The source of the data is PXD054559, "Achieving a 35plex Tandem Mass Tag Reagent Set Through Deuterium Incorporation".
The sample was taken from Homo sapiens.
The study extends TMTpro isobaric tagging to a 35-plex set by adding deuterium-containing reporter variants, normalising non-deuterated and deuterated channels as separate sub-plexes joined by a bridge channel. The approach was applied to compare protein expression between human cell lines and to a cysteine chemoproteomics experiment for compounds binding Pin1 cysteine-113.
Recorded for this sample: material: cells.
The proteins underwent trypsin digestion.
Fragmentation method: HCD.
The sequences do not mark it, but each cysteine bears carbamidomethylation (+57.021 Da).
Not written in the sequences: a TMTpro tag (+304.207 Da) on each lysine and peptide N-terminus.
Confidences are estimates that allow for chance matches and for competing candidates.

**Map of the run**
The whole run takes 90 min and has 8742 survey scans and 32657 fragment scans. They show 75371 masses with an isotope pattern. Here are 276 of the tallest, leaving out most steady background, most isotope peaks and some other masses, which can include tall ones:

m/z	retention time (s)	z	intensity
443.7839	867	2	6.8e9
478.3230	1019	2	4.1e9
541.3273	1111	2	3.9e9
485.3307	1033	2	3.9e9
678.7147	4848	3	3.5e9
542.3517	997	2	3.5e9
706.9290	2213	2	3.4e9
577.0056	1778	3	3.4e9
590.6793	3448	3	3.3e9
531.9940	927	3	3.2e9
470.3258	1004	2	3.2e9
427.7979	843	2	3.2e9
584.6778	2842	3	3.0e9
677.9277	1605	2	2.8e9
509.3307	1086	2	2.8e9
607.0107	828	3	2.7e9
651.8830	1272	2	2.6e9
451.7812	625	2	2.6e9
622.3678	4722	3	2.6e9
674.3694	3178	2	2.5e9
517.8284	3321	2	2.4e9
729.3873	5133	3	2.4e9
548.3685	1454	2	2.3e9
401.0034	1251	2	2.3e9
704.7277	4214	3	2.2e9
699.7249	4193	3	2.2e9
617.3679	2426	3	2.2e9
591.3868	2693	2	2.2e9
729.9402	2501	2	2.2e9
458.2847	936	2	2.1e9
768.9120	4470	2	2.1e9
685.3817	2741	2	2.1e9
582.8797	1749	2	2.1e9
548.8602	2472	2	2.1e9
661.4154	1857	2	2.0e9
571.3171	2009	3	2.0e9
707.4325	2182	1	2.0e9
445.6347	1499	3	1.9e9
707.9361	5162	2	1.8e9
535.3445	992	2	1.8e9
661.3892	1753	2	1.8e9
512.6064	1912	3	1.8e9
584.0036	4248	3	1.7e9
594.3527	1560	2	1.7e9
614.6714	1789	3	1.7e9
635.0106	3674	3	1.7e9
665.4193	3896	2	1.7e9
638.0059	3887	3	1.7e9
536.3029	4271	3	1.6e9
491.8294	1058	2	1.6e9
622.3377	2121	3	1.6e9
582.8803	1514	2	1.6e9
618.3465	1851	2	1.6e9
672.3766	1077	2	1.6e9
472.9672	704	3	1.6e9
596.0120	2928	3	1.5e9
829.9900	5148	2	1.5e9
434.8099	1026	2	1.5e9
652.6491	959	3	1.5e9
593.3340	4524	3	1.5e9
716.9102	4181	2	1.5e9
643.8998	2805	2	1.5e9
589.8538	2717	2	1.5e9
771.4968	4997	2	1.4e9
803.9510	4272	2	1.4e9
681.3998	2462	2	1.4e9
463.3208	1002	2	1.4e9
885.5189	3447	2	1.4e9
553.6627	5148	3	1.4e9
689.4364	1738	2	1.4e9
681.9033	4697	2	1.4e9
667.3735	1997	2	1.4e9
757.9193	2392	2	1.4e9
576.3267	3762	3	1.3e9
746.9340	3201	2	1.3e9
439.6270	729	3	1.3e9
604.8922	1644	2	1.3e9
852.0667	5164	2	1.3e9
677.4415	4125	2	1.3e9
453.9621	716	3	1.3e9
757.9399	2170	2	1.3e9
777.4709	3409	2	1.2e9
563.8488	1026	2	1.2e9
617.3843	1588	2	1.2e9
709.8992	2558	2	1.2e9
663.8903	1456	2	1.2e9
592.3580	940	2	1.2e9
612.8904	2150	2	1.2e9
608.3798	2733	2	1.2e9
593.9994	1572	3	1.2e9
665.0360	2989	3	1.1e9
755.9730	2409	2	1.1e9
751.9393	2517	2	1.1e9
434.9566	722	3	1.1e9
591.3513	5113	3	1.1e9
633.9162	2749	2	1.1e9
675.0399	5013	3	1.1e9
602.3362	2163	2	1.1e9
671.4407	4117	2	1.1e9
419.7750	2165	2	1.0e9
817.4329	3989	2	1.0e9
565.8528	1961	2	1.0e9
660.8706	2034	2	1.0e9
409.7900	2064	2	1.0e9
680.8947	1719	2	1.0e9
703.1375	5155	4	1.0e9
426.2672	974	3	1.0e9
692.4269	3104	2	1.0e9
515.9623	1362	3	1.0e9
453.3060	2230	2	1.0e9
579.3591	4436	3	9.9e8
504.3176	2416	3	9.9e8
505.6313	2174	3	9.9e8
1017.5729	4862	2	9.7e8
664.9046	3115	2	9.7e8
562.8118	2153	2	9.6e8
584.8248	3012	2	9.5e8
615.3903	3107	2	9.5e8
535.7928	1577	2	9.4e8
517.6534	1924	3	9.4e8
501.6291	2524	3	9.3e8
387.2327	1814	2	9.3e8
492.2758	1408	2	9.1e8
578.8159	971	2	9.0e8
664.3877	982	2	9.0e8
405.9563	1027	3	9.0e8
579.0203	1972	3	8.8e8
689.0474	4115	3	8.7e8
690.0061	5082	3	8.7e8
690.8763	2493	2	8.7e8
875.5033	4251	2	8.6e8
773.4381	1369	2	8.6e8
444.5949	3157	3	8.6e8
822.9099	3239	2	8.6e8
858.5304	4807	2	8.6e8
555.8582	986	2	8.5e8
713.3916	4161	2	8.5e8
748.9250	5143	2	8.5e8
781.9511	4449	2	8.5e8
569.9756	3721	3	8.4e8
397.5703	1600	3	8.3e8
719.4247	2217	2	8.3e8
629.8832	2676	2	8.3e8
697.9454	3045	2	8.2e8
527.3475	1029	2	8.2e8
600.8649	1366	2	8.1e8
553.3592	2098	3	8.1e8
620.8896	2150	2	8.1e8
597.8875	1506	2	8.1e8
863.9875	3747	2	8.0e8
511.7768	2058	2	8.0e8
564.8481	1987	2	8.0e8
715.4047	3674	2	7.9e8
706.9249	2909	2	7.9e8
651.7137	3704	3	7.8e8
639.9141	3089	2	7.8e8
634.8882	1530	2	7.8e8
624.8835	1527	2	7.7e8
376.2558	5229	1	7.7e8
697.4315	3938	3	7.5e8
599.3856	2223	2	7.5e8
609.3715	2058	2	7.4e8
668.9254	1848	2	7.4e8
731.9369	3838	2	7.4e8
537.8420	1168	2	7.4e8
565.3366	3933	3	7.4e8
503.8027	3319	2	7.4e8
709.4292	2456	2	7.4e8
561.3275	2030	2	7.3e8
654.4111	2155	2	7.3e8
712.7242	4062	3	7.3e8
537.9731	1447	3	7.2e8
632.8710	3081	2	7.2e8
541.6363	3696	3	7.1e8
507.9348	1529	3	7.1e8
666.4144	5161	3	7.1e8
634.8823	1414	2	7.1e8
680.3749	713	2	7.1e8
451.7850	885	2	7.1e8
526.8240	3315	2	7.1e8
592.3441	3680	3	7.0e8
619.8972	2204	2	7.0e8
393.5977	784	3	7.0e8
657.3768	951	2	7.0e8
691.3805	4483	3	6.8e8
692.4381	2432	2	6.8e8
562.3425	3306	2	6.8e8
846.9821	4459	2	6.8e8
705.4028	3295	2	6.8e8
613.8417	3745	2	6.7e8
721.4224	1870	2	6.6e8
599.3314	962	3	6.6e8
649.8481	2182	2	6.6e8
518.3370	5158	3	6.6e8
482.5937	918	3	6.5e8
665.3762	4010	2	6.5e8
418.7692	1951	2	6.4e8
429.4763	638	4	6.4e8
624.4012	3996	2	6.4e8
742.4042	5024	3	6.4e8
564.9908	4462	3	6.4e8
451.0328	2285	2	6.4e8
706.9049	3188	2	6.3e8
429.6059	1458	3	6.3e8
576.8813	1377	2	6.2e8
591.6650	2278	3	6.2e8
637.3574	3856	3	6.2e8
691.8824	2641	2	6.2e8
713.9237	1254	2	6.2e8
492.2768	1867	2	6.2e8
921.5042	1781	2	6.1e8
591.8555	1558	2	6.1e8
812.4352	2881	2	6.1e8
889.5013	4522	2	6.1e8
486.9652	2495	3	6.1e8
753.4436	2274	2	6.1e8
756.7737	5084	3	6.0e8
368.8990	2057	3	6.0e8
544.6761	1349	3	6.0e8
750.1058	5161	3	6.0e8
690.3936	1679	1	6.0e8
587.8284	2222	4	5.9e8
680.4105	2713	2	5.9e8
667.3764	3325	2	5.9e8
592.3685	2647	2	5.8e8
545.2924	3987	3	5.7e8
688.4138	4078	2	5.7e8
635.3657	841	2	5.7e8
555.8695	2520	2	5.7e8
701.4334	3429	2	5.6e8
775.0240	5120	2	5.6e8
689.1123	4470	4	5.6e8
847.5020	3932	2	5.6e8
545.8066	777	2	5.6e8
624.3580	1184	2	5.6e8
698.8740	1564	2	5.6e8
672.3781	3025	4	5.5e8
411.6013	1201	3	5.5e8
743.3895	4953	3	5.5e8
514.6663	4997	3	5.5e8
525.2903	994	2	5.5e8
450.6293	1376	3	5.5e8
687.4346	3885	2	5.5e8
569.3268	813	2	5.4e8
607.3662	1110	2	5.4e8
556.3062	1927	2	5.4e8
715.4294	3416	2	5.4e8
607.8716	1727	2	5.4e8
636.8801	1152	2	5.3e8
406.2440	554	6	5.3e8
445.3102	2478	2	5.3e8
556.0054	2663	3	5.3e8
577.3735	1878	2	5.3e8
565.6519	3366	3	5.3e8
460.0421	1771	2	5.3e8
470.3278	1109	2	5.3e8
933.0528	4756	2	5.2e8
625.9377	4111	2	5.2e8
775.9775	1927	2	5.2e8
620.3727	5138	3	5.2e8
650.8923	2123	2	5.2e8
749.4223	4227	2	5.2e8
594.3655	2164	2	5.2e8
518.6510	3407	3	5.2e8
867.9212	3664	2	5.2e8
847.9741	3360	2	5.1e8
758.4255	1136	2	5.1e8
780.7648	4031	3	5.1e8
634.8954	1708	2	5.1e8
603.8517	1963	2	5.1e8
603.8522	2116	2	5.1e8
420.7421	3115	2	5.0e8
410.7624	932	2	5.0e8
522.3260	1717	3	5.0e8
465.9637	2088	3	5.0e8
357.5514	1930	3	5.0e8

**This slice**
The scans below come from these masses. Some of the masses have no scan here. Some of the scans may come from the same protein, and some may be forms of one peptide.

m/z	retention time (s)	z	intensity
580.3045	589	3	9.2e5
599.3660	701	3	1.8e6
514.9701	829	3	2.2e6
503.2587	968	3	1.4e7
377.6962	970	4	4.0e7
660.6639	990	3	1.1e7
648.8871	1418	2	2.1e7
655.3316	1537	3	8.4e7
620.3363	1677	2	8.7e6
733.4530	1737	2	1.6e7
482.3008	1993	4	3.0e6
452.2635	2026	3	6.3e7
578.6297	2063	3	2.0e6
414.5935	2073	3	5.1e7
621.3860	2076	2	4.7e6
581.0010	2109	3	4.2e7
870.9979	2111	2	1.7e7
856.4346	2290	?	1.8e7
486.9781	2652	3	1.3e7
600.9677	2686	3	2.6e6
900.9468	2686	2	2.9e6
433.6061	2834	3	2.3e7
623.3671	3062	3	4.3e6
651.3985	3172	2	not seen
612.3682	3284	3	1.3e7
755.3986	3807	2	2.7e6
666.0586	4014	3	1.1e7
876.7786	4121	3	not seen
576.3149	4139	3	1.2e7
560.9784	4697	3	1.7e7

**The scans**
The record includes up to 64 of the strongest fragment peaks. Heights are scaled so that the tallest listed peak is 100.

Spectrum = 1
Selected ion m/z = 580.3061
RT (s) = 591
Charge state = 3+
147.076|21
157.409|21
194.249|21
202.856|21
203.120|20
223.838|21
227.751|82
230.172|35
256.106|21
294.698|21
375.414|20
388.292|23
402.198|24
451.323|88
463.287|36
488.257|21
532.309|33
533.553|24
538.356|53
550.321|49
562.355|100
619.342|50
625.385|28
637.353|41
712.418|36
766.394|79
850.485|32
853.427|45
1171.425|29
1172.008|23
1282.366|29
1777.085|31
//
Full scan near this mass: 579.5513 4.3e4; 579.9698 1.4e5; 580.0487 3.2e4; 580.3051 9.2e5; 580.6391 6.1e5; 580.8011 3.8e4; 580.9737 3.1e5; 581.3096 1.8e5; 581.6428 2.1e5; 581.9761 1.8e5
Matches:
* SASSESSSSSSK: very strong, 99%
Protein: Transcription initiation factor IIE subunit beta (GTF2E2, P29084)
Assignments: 451.323 = y1, 463.287 = b2, 532.309 = b3-H2O, 538.356 = y2, 550.321 = b3, 619.342 = b4-H2O, 625.385 = y3, 637.353 = b4, 712.418 = y4, 766.394 = b5, 853.427 = b6

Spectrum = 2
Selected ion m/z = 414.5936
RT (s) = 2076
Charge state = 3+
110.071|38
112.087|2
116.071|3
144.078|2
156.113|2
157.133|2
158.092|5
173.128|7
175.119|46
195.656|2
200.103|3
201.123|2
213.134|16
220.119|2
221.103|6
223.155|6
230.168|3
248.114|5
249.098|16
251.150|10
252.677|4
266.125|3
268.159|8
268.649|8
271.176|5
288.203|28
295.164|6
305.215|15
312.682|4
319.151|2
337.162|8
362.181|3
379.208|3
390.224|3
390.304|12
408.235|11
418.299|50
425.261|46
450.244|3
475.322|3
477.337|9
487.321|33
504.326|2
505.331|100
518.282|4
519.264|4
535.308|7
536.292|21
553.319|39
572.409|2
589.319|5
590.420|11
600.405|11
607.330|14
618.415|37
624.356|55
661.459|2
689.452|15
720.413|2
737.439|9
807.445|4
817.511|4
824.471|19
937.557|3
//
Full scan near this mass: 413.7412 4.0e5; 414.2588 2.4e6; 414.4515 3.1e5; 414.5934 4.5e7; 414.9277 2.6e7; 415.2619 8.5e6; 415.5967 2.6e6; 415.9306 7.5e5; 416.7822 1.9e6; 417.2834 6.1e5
Matches:
* LSLAQHLR: very strong, 99%
Protein: DNA-directed RNA polymerase, mitochondrial (POLRMT, O00411)
Assignments: 110.071 = Imm-H, 112.087 = Imm-R-NH3, 158.092 = y1-NH3, 173.128 = int. SL-CO, 175.119 = y1, 200.103 = int. AQ, 201.123 = int. SL, 213.134 = y3²⁺, 223.155 = int. HL-CO, 251.150 = int. HL, 266.125 = int. QH, 268.649 = y4-NH3²⁺, 271.176 = y2-NH3, 288.203 = y2, 305.215 = intact tag, 312.682 = y5²⁺, 337.162 = int. AQH, 379.208 = int. QHL, 390.304 = a1, 408.235 = y3-NH3, 418.299 = b1, 425.261 = y3, 450.244 = int. LAQH, 477.337 = a2, 487.321 = b2-H2O, 505.331 = b2, 535.308 = y4-H2O, 536.292 = y4-NH3, 553.319 = y4, 590.420 = a3, 600.405 = b3-H2O, 607.330 = y5-NH3, 618.415 = b3, 624.356 = y5, 661.459 = a4, 689.452 = b4, 720.413 = y6-NH3, 737.439 = y6, 807.445 = y7-NH3, 817.511 = b5, 824.471 = y7

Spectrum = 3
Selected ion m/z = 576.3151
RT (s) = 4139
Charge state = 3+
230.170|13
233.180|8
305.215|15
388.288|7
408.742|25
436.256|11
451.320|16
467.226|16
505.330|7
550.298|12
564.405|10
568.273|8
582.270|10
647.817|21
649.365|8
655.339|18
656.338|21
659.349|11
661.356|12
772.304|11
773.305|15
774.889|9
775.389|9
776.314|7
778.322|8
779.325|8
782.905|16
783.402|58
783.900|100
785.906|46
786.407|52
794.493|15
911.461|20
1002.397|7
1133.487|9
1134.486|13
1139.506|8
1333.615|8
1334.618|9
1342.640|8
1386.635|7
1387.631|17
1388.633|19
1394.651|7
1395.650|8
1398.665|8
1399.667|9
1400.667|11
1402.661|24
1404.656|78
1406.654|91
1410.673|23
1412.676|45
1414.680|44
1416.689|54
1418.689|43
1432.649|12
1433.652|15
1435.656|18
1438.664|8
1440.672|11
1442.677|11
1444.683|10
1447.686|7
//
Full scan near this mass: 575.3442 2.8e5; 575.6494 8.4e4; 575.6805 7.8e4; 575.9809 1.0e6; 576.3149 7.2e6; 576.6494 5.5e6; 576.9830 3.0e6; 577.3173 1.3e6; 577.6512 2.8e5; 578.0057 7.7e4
Matches:
* MNVFDTELK, carrying a sodium ion in place of a proton (+21.982 Da) at an undetermined site: weak, 40%
Protein: Sarcoplasmic/endoplasmic reticulum calcium ATPase 2 (ATP2A2, P16615), if the peptide is right
Assignments: 305.215 = intact tag, 408.742 = y4²⁺, 436.256 = b1, 451.320 = y1, 550.298 = b2, 564.405 = y2, 649.365 = b3, 911.461 = b5

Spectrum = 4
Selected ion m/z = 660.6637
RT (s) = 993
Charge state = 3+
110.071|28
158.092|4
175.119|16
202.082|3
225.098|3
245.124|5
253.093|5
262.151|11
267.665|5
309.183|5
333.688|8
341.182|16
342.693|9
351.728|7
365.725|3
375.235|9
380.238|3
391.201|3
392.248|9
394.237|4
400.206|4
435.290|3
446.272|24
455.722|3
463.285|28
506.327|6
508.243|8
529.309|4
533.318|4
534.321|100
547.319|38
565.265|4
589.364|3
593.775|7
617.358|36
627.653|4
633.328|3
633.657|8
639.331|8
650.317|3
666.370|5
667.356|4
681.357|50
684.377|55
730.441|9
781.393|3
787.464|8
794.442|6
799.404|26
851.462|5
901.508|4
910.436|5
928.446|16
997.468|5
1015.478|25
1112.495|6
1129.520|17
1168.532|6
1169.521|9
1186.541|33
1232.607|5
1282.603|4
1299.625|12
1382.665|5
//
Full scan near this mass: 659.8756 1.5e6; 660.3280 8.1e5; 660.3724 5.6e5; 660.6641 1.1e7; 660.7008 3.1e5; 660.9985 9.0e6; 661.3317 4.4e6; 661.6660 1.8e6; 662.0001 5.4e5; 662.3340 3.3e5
Matches:
* SAAM[+15.9949]LGNSEDHTALSR: very strong, 99%
Protein: Sorting nexin-2 (SNX2, O60749)
Assignments: 110.071 = Imm-H, 158.092 = y1-NH3, 175.119 = y1, 202.082 = int. NS, 225.098 = int. DH-CO, 245.124 = y2-NH3, 253.093 = int. DH, 262.151 = y2, 333.688 = y6-H2O²⁺, 342.693 = y6²⁺, 375.235 = y3, 391.201 = y7-H2O²⁺, 392.248 = b1, 400.206 = y7²⁺, 435.290 = a2, 446.272 = y4, 455.722 = y8-H2O²⁺, 463.285 = b2, 506.327 = a3, 508.243 = y9²⁺, 529.309 = y5-H2O, 534.321 = b3, 547.319 = y5, 565.265 = y10²⁺, 593.775 = y11²⁺, 617.358 = b4-CH4SO, 639.331 = prec-CH4SO³⁺, 650.317 = y12²⁺, 666.370 = y6-H2O, 667.356 = y6-NH3, 681.357 = b4, 684.377 = y6, 730.441 = b5-CH4SO, 781.393 = y7-H2O, 787.464 = b6-CH4SO, 794.442 = b5, 799.404 = y7, 851.462 = b6, 901.508 = b7-CH4SO, 910.436 = y8-H2O, 928.446 = y8, 997.468 = y9-H2O, 1015.478 = y9, 1112.495 = y10-NH3, 1129.520 = y10, 1168.532 = y11-H2O, 1169.521 = y11-NH3, 1186.541 = y11, 1232.607 = b10-CH4SO, 1282.603 = y12-NH3, 1299.625 = y12, 1382.665 = y13-CH4SO

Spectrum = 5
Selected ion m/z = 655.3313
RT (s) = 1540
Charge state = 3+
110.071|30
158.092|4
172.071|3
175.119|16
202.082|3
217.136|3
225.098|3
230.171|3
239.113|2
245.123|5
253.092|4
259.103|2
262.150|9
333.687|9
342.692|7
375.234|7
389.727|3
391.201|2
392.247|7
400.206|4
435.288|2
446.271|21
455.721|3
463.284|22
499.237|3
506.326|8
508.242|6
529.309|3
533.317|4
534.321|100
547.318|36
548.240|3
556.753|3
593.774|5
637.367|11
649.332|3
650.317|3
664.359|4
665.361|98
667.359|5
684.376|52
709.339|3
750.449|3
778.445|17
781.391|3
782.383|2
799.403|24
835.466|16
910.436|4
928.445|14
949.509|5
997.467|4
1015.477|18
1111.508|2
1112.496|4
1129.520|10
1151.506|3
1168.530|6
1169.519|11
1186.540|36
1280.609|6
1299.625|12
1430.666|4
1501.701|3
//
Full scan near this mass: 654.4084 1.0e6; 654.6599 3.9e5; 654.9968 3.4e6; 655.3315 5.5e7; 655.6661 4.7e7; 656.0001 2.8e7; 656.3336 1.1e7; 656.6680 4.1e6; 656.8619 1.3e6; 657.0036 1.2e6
Compared with scan 4, this peptide measures about 16.00 Da lighter. Shared peaks include that scan's y8, y9, y9²⁺, y10, y11, y11²⁺, y12 and y12²⁺. Shifted by that mass: scan 4's b4 to 665.361, b5 to 778.445, b6 to 835.466.
Matches:
* SAAMLGNSEDHTALSR: very strong, 99%
Protein: Sorting nexin-2 (SNX2, O60749)
Assignments: 110.071 = Imm-H, 158.092 = y1-NH3, 172.071 = int. GN, 175.119 = y1, 202.082 = int. NS, 225.098 = int. DH-CO, 239.113 = int. HT, 245.123 = y2-NH3, 253.092 = int. DH, 259.103 = int. GNS, 262.150 = y2, 333.687 = y6-H2O²⁺, 342.692 = y6²⁺, 375.234 = y3, 391.201 = y7-H2O²⁺, 392.247 = b1, 400.206 = y7²⁺, 435.288 = a2, 446.271 = y4, 455.721 = y8-H2O²⁺, 463.284 = b2, 499.237 = y9-H2O²⁺, 506.326 = a3, 508.242 = y9²⁺, 529.309 = y5-H2O, 534.321 = b3, 547.318 = y5, 556.753 = y10-NH3²⁺, 593.774 = y11²⁺, 637.367 = a4, 649.332 = prec-H2O³⁺, 650.317 = y12²⁺, 665.361 = b4, 684.376 = y6, 709.339 = b11²⁺, 750.449 = a5, 778.445 = b5, 781.391 = y7-H2O, 782.383 = y7-NH3, 799.403 = y7, 835.466 = b6, 910.436 = y8-H2O, 928.445 = y8, 949.509 = b7, 997.467 = y9-H2O, 1015.477 = y9, 1111.508 = y10-H2O, 1112.496 = y10-NH3, 1129.520 = y10, 1168.530 = y11-H2O, 1169.519 = y11-NH3, 1186.540 = y11, 1280.609 = b10, 1299.625 = y12, 1430.666 = y13, 1501.701 = y14

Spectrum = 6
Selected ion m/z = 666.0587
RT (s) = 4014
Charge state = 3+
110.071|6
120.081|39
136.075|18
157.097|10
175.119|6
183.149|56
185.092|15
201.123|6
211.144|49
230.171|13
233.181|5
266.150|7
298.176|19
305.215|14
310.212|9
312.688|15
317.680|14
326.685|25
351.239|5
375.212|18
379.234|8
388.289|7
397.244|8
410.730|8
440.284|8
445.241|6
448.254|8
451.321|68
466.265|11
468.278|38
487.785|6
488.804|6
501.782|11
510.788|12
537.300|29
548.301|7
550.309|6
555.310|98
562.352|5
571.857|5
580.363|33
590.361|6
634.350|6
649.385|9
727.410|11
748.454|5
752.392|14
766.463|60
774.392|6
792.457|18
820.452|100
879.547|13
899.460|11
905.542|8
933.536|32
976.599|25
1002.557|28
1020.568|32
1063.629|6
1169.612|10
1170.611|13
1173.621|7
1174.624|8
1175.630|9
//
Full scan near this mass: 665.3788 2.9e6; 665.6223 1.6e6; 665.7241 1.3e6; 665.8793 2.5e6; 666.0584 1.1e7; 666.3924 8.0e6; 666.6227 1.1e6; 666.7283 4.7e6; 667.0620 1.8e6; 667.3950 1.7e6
Matches:
* YSPPAISPLVSEK: very strong, 99%
Protein: Ubiquitin carboxyl-terminal hydrolase 10 (USP10, Q14694)
Assignments: 136.075 = Imm-Y, 157.097 = int. SP-CO, 183.149 = int. PL-CO, 185.092 = int. SP, 201.123 = int. IS, 211.144 = int. PL, 266.150 = int. PPA, 298.176 = int. ISP, 305.215 = intact tag, 310.212 = int. PLV, 379.234 = int. PPAI, 397.244 = int. SPLV, 451.321 = y1, 466.265 = int. PPAIS, 468.278 = b1, 488.804 = y6²⁺, 537.300 = b2-H2O, 555.310 = b2, 562.352 = y2-H2O, 580.363 = y2, 634.350 = b3-H2O, 649.385 = y3-H2O, 748.454 = y4-H2O, 766.463 = y4, 792.457 = a5, 820.452 = b5, 879.547 = y5, 905.542 = a6, 933.536 = b6, 976.599 = y6, 1002.557 = b7-H2O, 1020.568 = b7, 1063.629 = y7

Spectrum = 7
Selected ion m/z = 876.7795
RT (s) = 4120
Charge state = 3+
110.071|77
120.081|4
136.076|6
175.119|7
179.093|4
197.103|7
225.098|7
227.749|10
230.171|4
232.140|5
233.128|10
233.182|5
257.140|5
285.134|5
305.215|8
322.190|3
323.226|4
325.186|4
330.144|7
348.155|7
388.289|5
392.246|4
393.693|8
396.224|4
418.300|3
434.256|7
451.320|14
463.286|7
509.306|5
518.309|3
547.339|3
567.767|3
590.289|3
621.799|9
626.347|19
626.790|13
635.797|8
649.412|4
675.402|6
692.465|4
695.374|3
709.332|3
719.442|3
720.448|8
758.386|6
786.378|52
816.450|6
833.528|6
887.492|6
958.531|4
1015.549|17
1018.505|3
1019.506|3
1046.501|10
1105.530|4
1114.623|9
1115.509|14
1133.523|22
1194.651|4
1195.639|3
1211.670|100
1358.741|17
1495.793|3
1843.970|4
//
Matches:
* SAYCPYSHFPVGAALLTQEGR: very strong, 99%
Protein: Cytidine deaminase (CDA, P32320)
Assignments: 110.071 = Imm-H, 120.081 = Imm-F, 136.076 = Imm-Y, 175.119 = y1, 197.103 = int. SH-CO, 225.098 = int. SH, 232.140 = y2, 257.140 = int. HF-CO, 285.134 = int. HF, 305.215 = intact tag, 325.186 = int. PVGA, 330.144 = int. PYS-H2O, 348.155 = int. PYS, 392.246 = b1, 396.224 = int. PVGAA, 463.286 = b2, 509.306 = int. PVGAAL, 590.289 = y5, 626.347 = b3, 626.790 = b8-H2O²⁺, 635.797 = b8²⁺, 709.332 = b9²⁺, 758.386 = a4, 786.378 = b4, 816.450 = y7, 887.492 = y8, 958.531 = y9, 1015.549 = y10, 1018.505 = a6, 1019.506 = a6 isotope, 1046.501 = b6, 1105.530 = a7, 1114.623 = y11, 1115.509 = b7-H2O, 1133.523 = b7, 1194.651 = y12-NH3, 1211.670 = y12, 1358.741 = y13, 1495.793 = y14

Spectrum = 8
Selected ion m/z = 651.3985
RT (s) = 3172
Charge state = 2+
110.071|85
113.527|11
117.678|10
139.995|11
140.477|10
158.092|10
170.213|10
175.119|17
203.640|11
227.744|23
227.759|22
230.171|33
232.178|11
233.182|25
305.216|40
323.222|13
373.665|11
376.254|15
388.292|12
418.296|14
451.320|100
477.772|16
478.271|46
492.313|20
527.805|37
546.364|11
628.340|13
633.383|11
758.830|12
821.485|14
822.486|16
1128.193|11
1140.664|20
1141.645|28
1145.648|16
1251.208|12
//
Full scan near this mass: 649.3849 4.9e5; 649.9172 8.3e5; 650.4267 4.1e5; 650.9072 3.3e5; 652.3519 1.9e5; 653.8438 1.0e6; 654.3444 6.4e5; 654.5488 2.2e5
Matches: not identified

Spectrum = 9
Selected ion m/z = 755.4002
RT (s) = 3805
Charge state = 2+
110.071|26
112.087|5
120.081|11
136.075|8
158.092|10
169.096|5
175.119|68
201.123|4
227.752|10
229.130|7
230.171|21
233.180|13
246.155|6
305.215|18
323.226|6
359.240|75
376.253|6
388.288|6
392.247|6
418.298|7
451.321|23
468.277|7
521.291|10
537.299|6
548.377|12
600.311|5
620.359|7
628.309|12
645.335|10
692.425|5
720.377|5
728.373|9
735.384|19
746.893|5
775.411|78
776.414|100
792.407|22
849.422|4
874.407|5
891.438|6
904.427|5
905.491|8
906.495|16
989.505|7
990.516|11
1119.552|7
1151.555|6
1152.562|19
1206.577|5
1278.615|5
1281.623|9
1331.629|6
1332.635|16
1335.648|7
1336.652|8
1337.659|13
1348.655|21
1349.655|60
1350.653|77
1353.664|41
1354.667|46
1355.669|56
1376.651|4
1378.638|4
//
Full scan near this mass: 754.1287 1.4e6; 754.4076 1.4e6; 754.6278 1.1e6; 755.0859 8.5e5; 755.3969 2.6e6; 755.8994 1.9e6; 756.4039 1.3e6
Matches:
* SEVDGLMDLAR: very strong, 99%
Protein: Dehydrodolichyl diphosphate synthase complex subunit DHDDS (DHDDS, Q86SQ9)
Assignments: 112.087 = Imm-R-NH3, 158.092 = y1-NH3, 175.119 = y1, 229.130 = y2-NH3, 246.155 = y2, 305.215 = intact tag, 359.240 = y3, 392.247 = b1, 521.291 = b2, 620.359 = b3, 735.384 = b4, 746.893 = prec-NH3²⁺, 775.411 = y7, 792.407 = b5, 905.491 = b6, 989.505 = y9, 1151.555 = b8

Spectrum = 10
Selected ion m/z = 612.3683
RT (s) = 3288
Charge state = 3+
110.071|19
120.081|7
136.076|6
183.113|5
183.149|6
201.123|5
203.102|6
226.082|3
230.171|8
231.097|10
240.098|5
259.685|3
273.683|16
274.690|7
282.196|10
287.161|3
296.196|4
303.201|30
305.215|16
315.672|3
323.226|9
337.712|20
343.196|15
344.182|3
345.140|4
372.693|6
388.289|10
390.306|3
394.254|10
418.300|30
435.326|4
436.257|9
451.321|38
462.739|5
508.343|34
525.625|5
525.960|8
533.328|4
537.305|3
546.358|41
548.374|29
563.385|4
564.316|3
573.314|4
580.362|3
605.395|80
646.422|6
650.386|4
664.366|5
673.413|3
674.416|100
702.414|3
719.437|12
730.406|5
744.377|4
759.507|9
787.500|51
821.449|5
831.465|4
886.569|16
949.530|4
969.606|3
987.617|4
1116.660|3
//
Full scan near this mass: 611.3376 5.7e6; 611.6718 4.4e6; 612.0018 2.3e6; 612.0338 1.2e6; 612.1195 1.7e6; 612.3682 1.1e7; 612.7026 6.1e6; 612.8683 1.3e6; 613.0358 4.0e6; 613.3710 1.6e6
Matches:
* LQQLVTENPGK: very strong, 99%
Protein: Nucleotidyltransferase MB21D2 (MB21D2, Q8IYB1)
Assignments: 183.113 = int. VT-H2O, 201.123 = int. VT, 203.102 = int. TE-CO, 231.097 = int. TE, 303.201 = y3²⁺, 305.215 = intact tag, 345.140 = int. TEN, 390.306 = a1, 418.300 = b1, 451.321 = y1, 508.343 = y2, 546.358 = b2, 605.395 = y3, 646.422 = a3, 674.416 = b3, 702.414 = y4-NH3, 719.437 = y4, 759.507 = a4, 787.500 = b4, 886.569 = b5, 949.530 = y6, 969.606 = b6-H2O, 987.617 = b6, 1116.660 = b7

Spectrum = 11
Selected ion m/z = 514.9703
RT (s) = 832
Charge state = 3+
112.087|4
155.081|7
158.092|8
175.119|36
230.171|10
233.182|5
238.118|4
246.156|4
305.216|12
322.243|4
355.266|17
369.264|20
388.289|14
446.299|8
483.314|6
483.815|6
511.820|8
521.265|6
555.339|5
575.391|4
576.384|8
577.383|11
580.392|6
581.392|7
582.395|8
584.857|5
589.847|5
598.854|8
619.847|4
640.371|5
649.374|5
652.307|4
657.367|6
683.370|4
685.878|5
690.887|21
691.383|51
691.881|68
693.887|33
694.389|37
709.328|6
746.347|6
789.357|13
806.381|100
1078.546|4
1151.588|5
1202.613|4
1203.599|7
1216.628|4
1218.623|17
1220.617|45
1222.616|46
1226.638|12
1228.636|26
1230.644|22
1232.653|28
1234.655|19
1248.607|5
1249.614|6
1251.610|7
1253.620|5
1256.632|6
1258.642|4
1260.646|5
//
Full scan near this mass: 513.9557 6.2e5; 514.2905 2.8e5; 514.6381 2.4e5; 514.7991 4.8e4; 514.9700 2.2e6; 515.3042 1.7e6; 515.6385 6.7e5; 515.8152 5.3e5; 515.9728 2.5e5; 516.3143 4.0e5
Matches:
* KPGMSSTAR: very strong, 99%
Protein: Charged multivesicular body protein 4c (CHMP4C, Q96CF2)
Assignments: 112.087 = Imm-R-NH3, 158.092 = y1-NH3, 175.119 = y1, 246.156 = y2, 305.216 = intact tag, 369.264 = b1²⁺, 446.299 = b3²⁺, 511.820 = b4²⁺, 521.265 = y5, 555.339 = b5²⁺, 589.847 = b6-H2O²⁺, 598.854 = b6²⁺, 640.371 = b7-H2O²⁺, 649.374 = b7²⁺, 652.307 = y6, 709.328 = y7, 789.357 = y8-NH3, 806.381 = y8

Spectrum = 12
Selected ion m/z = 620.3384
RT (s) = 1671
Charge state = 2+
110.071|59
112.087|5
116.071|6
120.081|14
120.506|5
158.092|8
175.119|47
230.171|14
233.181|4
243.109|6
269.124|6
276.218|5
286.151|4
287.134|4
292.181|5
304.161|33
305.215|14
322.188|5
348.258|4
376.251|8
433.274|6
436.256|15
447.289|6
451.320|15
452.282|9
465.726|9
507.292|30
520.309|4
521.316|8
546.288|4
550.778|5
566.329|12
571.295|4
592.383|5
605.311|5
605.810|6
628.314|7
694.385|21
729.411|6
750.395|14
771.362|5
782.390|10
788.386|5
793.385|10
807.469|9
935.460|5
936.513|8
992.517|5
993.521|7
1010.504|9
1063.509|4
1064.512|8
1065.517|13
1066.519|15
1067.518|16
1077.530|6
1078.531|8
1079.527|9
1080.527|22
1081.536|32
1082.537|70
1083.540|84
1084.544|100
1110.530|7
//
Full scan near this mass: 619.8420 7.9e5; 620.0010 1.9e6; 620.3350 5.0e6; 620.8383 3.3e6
Matches:
* FNQLEER: very strong, 99%
Protein: Collectin-12 (COLEC12, Q5KU26)
Assignments: 112.087 = Imm-R-NH3, 120.081 = Imm-F, 158.092 = y1-NH3, 175.119 = y1, 286.151 = y2-H2O, 287.134 = y2-NH3, 304.161 = y2, 305.215 = intact tag, 452.282 = b1, 546.288 = y4, 566.329 = b2, 694.385 = b3, 771.362 = y6-NH3, 788.386 = y6, 807.469 = b4, 936.513 = b5

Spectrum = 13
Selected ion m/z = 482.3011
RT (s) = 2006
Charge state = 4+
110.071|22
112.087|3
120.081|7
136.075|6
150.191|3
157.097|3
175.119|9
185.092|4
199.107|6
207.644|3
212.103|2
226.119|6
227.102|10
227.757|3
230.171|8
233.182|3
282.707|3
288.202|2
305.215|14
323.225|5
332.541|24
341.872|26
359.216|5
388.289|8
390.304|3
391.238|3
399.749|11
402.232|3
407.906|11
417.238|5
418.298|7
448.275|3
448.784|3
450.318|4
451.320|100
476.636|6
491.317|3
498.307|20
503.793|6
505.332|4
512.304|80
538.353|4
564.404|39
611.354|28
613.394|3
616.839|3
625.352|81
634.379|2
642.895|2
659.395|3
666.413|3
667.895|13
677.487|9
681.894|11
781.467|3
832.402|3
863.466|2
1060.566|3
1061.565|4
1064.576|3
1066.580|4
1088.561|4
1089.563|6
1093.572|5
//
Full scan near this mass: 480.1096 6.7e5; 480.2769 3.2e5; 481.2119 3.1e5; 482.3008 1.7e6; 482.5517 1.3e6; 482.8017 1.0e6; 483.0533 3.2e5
Matches:
* LSHRPQPELLK: very strong, 99%
Protein: Max-binding protein MNT (MNT, Q99583)
Assignments: 110.071 = Imm-H, 112.087 = Imm-R-NH3, 199.107 = int. PE-CO, 226.119 = int. PQ, 227.102 = int. PE, 282.707 = y2²⁺, 305.215 = intact tag, 341.872 = b6³⁺, 390.304 = a1, 391.238 = b4-NH3²⁺, 399.749 = b4²⁺, 417.238 = b8³⁺, 418.298 = b1, 448.275 = b5²⁺, 451.320 = y1, 503.793 = b6-NH3²⁺, 505.332 = b2, 512.304 = b6²⁺, 564.404 = y2, 616.839 = b8-NH3²⁺, 625.352 = b8²⁺, 677.487 = y3, 681.894 = b9²⁺, 781.467 = b4-NH3

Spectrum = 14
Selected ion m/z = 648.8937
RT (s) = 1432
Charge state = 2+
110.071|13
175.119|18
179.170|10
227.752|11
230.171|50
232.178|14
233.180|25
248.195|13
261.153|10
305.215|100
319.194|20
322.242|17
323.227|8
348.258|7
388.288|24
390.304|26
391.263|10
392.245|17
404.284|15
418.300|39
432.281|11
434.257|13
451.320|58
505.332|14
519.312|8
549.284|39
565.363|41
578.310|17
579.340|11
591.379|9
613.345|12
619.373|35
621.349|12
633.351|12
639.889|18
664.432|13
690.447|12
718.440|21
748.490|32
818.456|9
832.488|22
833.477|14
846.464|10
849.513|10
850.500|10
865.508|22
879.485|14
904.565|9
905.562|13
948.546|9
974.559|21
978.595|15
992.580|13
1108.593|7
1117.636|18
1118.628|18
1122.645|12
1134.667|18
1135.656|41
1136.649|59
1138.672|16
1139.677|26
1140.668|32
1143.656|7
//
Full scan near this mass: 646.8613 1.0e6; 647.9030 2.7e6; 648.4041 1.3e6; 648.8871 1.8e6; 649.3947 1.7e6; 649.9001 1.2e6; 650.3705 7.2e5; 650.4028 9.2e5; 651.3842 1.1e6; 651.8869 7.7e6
Matches:
* AADAVNK: moderate, 75%
Protein: Sorting nexin-2 (SNX2, O60749), if the peptide is right
Assignments: 305.215 = intact tag, 348.258 = a1, 451.320 = y1, 565.363 = y2, 633.351 = b4, 639.889 = prec-H2O²⁺, 664.432 = y3, 718.440 = y4-NH3, 832.488 = y5-H2O, 833.477 = y5-NH3, 846.464 = b6, 850.500 = y5

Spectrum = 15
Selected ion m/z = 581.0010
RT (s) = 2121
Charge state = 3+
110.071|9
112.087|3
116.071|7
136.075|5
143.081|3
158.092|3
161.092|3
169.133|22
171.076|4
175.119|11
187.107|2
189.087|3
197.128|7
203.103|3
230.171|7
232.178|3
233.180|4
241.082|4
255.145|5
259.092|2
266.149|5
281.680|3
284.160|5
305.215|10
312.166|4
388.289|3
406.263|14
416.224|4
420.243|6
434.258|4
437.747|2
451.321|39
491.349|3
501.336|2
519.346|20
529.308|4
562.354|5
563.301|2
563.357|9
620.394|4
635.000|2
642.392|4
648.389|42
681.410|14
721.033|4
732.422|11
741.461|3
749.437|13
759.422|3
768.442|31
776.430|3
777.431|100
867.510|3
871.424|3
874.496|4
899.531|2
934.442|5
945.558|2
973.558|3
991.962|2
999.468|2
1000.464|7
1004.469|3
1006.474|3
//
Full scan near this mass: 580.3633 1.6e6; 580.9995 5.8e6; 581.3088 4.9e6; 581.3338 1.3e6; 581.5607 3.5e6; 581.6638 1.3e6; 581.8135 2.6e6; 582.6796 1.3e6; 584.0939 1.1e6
Matches:
* TLEEPVSTEK: very strong, 99%
Protein: Protein SCAF11 (SCAF11, Q99590)
Assignments: 161.092 = int. ST-CO, 169.133 = int. PV-CO, 171.076 = int. ST-H2O, 187.107 = int. VS, 189.087 = int. ST, 197.128 = int. PV, 241.082 = int. EE-H2O, 259.092 = int. EE, 266.149 = int. PVS-H2O, 281.680 = y2-H2O²⁺, 284.160 = int. PVS, 305.215 = intact tag, 406.263 = b1, 434.258 = y5²⁺, 451.321 = y1, 491.349 = a2, 501.336 = b2-H2O, 519.346 = b2, 562.354 = y2-H2O, 620.394 = a3, 648.389 = b3, 681.410 = y3, 749.437 = a4, 759.422 = b4-H2O, 768.442 = y4, 777.431 = b4, 867.510 = y5, 945.558 = a6, 973.558 = b6

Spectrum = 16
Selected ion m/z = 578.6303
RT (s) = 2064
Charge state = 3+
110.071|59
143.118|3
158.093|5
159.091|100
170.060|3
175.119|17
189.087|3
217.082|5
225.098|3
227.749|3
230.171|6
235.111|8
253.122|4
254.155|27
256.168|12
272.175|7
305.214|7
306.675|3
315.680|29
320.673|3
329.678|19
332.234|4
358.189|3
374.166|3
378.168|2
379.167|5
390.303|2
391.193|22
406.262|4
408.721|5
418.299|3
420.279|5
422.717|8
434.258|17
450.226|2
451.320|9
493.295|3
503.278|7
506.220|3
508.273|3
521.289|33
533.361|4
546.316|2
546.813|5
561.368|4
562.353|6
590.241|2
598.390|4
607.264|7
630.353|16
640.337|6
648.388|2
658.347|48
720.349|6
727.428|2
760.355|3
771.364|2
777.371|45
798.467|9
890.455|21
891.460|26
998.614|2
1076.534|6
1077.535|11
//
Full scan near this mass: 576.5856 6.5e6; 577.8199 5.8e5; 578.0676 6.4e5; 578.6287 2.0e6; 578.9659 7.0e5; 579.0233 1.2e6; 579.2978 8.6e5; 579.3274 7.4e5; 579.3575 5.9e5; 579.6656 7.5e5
Matches:
* ESHWIGLTDSER: very strong, 99%
Protein: Collectin-12 (COLEC12, Q5KU26)
Assignments: 110.071 = Imm-H, 158.093 = y1-NH3, 159.091 = Imm-W, 175.119 = y1, 189.087 = int. TD-CO, 217.082 = int. TD, 225.098 = int. SH, 305.214 = intact tag, 320.673 = b3-H2O²⁺, 329.678 = b3²⁺, 374.166 = y3-NH3, 391.193 = y3, 406.262 = a1, 422.717 = b4²⁺, 434.258 = b1, 493.295 = a2, 503.278 = b2-H2O, 506.220 = y4, 521.289 = b2, 590.241 = y5-NH3, 607.264 = y5, 630.353 = a3, 640.337 = b3-H2O, 658.347 = b3, 720.349 = y6, 760.355 = y7-NH3, 777.371 = y7, 890.455 = y8, 1076.534 = y9

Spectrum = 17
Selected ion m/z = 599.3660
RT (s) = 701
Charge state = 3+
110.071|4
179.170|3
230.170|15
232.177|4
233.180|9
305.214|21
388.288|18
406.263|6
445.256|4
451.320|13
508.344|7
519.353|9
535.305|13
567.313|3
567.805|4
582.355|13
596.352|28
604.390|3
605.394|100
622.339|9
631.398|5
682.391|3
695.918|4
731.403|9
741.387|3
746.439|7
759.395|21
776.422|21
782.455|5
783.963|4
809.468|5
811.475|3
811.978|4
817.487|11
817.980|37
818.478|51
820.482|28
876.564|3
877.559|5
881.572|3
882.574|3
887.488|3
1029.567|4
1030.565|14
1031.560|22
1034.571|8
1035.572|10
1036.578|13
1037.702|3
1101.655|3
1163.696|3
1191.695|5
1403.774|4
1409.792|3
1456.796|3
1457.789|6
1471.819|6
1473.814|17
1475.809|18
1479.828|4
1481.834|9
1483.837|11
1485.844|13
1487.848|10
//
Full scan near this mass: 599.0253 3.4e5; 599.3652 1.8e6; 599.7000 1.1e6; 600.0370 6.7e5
Matches:
* TESHKPGK: very strong, 99%
Protein: Histone H2A type 2-B (H2AC21, Q8IUE6)
Assignments: 110.071 = Imm-H, 305.214 = intact tag, 406.263 = b1, 451.320 = y1, 508.344 = y2, 519.353 = y4²⁺, 535.305 = b2, 596.352 = b5²⁺, 605.394 = y3, 622.339 = b3, 631.398 = y6²⁺, 695.918 = y7²⁺, 731.403 = a4, 741.387 = b4-H2O, 759.395 = b4, 1037.702 = y4, 1163.696 = a5, 1191.695 = b5

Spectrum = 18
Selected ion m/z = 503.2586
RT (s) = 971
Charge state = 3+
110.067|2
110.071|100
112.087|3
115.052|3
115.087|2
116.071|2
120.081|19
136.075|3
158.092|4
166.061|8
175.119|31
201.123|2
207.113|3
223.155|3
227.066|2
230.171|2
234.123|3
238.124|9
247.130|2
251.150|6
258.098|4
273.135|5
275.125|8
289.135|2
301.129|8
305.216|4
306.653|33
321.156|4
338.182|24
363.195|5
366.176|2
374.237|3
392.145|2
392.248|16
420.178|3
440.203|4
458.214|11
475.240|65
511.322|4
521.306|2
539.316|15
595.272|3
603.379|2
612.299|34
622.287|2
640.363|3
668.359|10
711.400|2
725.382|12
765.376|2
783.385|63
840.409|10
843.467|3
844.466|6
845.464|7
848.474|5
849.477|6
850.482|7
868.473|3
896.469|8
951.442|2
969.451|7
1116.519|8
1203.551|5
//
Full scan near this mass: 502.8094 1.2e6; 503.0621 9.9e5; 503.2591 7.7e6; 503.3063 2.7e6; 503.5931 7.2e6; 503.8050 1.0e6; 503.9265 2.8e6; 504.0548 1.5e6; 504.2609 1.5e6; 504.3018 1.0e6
Matches:
* SFEDIHHYR: very strong, 99%
Protein: GTPase KRas (KRAS, P01116)
Assignments: 110.071 = Imm-H, 112.087 = Imm-R-NH3, 120.081 = Imm-F, 136.075 = Imm-Y, 158.092 = y1-NH3, 175.119 = y1, 223.155 = int. IH-CO, 238.124 = y3²⁺, 247.130 = int. HH-CO, 251.150 = int. IH, 273.135 = int. HY-CO, 275.125 = int. HH, 301.129 = int. HY, 305.216 = intact tag, 306.653 = y4²⁺, 321.156 = y2-NH3, 338.182 = y2, 363.195 = y5²⁺, 366.176 = int. DIH, 392.145 = int. FED, 392.248 = b1, 458.214 = y3-NH3, 475.240 = y3, 511.322 = a2, 521.306 = b2-H2O, 539.316 = b2, 595.272 = y4-NH3, 612.299 = y4, 640.363 = a3, 668.359 = b3, 725.382 = y5, 765.376 = b4-H2O, 783.385 = b4, 840.409 = y6, 868.473 = a5, 896.469 = b5, 951.442 = y7-H2O, 969.451 = y7, 1116.519 = y8

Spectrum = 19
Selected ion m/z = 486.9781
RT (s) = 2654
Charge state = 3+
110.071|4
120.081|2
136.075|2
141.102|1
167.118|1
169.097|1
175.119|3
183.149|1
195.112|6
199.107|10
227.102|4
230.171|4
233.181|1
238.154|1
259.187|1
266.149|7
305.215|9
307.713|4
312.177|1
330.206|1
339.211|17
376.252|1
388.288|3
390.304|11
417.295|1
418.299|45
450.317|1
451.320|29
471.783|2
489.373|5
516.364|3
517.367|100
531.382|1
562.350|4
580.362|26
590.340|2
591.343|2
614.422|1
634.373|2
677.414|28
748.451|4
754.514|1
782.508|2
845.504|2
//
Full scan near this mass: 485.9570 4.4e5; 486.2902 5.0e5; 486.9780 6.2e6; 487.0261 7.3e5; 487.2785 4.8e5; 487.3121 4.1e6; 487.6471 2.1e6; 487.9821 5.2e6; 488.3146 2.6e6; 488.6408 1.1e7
Matches:
* IVPPAPEK: very strong, 99%
Protein: Sorting nexin-2 (SNX2, O60749)
Assignments: 141.102 = int. PA-CO, 167.118 = int. PP-CO, 169.097 = int. PA, 195.112 = int. PP, 199.107 = int. PE-CO, 227.102 = int. PE, 266.149 = int. PPA, 305.215 = intact tag, 330.206 = y3-H2O²⁺, 339.211 = y3²⁺, 390.304 = a1, 418.299 = b1, 451.320 = y1, 471.783 = y6²⁺, 489.373 = a2, 517.367 = b2, 562.350 = y2-H2O, 580.362 = y2, 614.422 = b3, 677.414 = y3, 748.451 = y4, 754.514 = a5, 782.508 = b5, 845.504 = y5

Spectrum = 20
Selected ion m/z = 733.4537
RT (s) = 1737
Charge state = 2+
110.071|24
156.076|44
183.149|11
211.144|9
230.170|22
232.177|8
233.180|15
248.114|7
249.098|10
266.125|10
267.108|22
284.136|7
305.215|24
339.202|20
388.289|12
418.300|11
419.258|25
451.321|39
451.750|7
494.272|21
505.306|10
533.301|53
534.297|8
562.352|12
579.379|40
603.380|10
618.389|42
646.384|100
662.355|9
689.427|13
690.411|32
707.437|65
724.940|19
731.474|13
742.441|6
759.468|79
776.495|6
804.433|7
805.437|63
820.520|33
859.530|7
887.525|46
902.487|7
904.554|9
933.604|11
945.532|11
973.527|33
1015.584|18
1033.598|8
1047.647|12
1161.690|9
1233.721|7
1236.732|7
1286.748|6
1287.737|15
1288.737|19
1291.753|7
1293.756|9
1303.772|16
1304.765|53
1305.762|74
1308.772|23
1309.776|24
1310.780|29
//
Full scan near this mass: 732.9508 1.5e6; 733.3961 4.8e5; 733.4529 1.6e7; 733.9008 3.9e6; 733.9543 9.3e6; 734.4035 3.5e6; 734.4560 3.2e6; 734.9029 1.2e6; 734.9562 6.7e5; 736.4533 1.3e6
Matches:
* NNLIQQK: very strong, 99%
Protein: Muscleblind-like protein 1 (MBNL1, Q9NR56) (or a close relative)
Assignments: 305.215 = intact tag, 419.258 = b1, 451.321 = y1, 505.306 = a2, 533.301 = b2, 562.352 = y2-NH3, 579.379 = y2, 618.389 = a3, 646.384 = b3, 689.427 = y3-H2O, 690.411 = y3-NH3, 707.437 = y3, 724.940 = prec-NH3²⁺, 731.474 = a4, 742.441 = b4-NH3, 759.468 = b4, 820.520 = y4, 859.530 = a5, 887.525 = b5, 933.604 = y5, 1015.584 = b6, 1047.647 = y6

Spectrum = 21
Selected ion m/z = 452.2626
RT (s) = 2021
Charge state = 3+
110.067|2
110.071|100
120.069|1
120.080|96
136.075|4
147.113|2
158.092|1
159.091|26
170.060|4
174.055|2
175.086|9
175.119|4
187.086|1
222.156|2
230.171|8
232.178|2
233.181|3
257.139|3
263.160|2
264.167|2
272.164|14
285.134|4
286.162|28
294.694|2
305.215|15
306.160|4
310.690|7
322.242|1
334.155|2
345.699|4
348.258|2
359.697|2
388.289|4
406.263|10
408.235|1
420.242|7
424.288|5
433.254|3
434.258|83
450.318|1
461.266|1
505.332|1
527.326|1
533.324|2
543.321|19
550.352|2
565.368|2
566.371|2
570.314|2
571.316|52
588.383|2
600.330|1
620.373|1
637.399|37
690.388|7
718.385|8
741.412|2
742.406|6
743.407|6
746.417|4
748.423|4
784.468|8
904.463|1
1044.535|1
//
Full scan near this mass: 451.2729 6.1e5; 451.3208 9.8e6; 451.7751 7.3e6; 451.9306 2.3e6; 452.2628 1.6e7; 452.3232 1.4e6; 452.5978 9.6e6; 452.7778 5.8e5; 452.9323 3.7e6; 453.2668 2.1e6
Matches: not identified

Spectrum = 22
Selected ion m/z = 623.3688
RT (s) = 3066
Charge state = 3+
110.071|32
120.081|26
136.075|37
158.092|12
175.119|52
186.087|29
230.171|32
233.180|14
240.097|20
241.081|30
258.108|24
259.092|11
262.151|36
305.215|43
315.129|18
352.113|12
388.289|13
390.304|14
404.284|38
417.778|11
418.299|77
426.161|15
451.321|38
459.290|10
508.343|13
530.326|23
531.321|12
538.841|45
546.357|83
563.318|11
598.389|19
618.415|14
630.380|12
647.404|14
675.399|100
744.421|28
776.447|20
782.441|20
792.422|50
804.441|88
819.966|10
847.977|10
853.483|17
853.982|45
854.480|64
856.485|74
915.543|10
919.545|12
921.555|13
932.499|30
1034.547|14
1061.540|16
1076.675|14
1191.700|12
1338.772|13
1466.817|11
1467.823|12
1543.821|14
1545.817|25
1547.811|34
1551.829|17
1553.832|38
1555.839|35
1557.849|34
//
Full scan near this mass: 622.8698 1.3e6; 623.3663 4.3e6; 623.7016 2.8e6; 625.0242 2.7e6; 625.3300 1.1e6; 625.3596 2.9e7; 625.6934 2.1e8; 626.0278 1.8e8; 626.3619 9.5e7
Matches:
* PGAFDLEQVKR: very strong, 99%
Protein: DNA-directed RNA polymerase, mitochondrial (POLRMT, O00411)
Assignments: 120.081 = Imm-F, 158.092 = y1-NH3, 175.119 = y1, 305.215 = intact tag, 417.778 = y4²⁺, 459.290 = b2, 530.326 = b3, 538.841 = y6²⁺, 792.422 = b5, 1034.547 = b7, 1076.675 = y6, 1191.700 = y7, 1338.772 = y8, 1466.817 = y10, 1467.823 = y10 isotope

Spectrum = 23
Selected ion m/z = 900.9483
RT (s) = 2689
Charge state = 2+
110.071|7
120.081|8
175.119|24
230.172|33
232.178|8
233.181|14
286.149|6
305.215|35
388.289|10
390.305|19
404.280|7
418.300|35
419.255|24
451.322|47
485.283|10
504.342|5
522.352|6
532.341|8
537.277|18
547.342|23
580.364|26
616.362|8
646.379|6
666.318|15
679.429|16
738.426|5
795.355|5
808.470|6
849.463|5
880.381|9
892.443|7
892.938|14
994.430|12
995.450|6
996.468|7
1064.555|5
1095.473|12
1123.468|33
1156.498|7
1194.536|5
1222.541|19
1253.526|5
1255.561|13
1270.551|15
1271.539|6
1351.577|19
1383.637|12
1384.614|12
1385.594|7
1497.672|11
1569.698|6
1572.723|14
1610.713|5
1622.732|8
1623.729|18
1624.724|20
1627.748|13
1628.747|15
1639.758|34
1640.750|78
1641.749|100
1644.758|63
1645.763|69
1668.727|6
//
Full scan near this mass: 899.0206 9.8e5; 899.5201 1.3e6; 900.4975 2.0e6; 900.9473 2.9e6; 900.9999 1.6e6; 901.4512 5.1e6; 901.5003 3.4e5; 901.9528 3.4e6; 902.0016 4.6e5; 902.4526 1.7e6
Matches:
* NINCSIEESFQR: strong, 90%
Protein: Hydroxymethylglutaryl-CoA lyase, mitochondrial (HMGCL, P35914)
Assignments: 120.081 = Imm-F, 175.119 = y1, 286.149 = y2-NH3, 305.215 = intact tag, 419.255 = b1, 504.342 = a2, 532.341 = b2, 537.277 = y4, 646.379 = b3, 666.318 = y5, 795.355 = y6, 892.443 = prec-NH3²⁺

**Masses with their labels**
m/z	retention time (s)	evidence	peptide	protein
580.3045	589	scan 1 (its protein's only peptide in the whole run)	SASSESSSSSSK	GTF2E2 (rests on one peptide)
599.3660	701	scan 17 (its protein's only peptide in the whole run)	TESHKPGK	H2AC21 (rests on one peptide)
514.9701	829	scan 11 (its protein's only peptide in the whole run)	KPGMSSTAR	CHMP4C (rests on one peptide)
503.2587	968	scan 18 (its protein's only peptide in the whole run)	SFEDIHHYR	KRAS (rests on one peptide)
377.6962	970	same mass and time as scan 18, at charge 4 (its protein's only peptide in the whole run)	SFEDIHHYR	KRAS (rests on one peptide)
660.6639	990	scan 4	SAAM[+15.9949]LGNSEDHTALSR	SNX2
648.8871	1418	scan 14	AADAVNK (uncertain)	SNX2, if the peptide is right
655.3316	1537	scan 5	SAAMLGNSEDHTALSR	SNX2
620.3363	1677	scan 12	FNQLEER	COLEC12
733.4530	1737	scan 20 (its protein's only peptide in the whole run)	NNLIQQK	MBNL1 (or a close relative) (rests on one peptide)
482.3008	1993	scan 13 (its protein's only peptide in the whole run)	LSHRPQPELLK	MNT (rests on one peptide)
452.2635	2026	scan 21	unknown	-
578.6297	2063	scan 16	ESHWIGLTDSER	COLEC12
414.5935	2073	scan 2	LSLAQHLR	POLRMT
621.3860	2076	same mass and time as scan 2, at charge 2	LSLAQHLR	POLRMT
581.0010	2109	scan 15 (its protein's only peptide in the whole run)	TLEEPVSTEK	SCAF11 (rests on one peptide)
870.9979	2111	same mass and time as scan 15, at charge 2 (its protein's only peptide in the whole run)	TLEEPVSTEK	SCAF11 (rests on one peptide)
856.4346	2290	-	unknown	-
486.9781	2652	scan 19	IVPPAPEK	SNX2
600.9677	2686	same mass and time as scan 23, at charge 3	NINCSIEESFQR	HMGCL
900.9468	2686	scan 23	NINCSIEESFQR	HMGCL
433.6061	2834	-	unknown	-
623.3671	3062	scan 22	PGAFDLEQVKR	POLRMT
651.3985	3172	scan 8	unknown	-
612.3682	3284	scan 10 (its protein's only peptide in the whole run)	LQQLVTENPGK	MB21D2 (rests on one peptide)
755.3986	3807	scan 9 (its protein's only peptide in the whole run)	SEVDGLMDLAR	DHDDS (rests on one peptide)
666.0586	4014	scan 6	YSPPAISPLVSEK	USP10
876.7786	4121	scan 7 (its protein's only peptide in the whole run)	SAYCPYSHFPVGAALLTQEGR	CDA (rests on one peptide)
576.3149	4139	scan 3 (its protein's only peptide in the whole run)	MNVFDTELK with a sodium ion in place of a proton (+21.982 Da); the site is not settled (only a guess)	ATP2A2, if the peptide is right (rests on one peptide)
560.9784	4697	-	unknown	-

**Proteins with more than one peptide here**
- Scans 2 and 22: 2 peptides of DNA-directed RNA polymerase, mitochondrial (POLRMT, O00411). These scans cover residues 783-790 and 1214-1224 of its 1230 residues.
- Scans 4, 5 and 19: 2 peptides of Sorting nexin-2 (SNX2, O60749). These scans cover residues 204-211 and 347-362 of its 519 residues. Scan 14 may belong here too.
- Scans 12 and 16: 2 peptides of Collectin-12 (COLEC12, Q5KU26). These scans cover residues 329-335 and 662-673 of its 742 residues.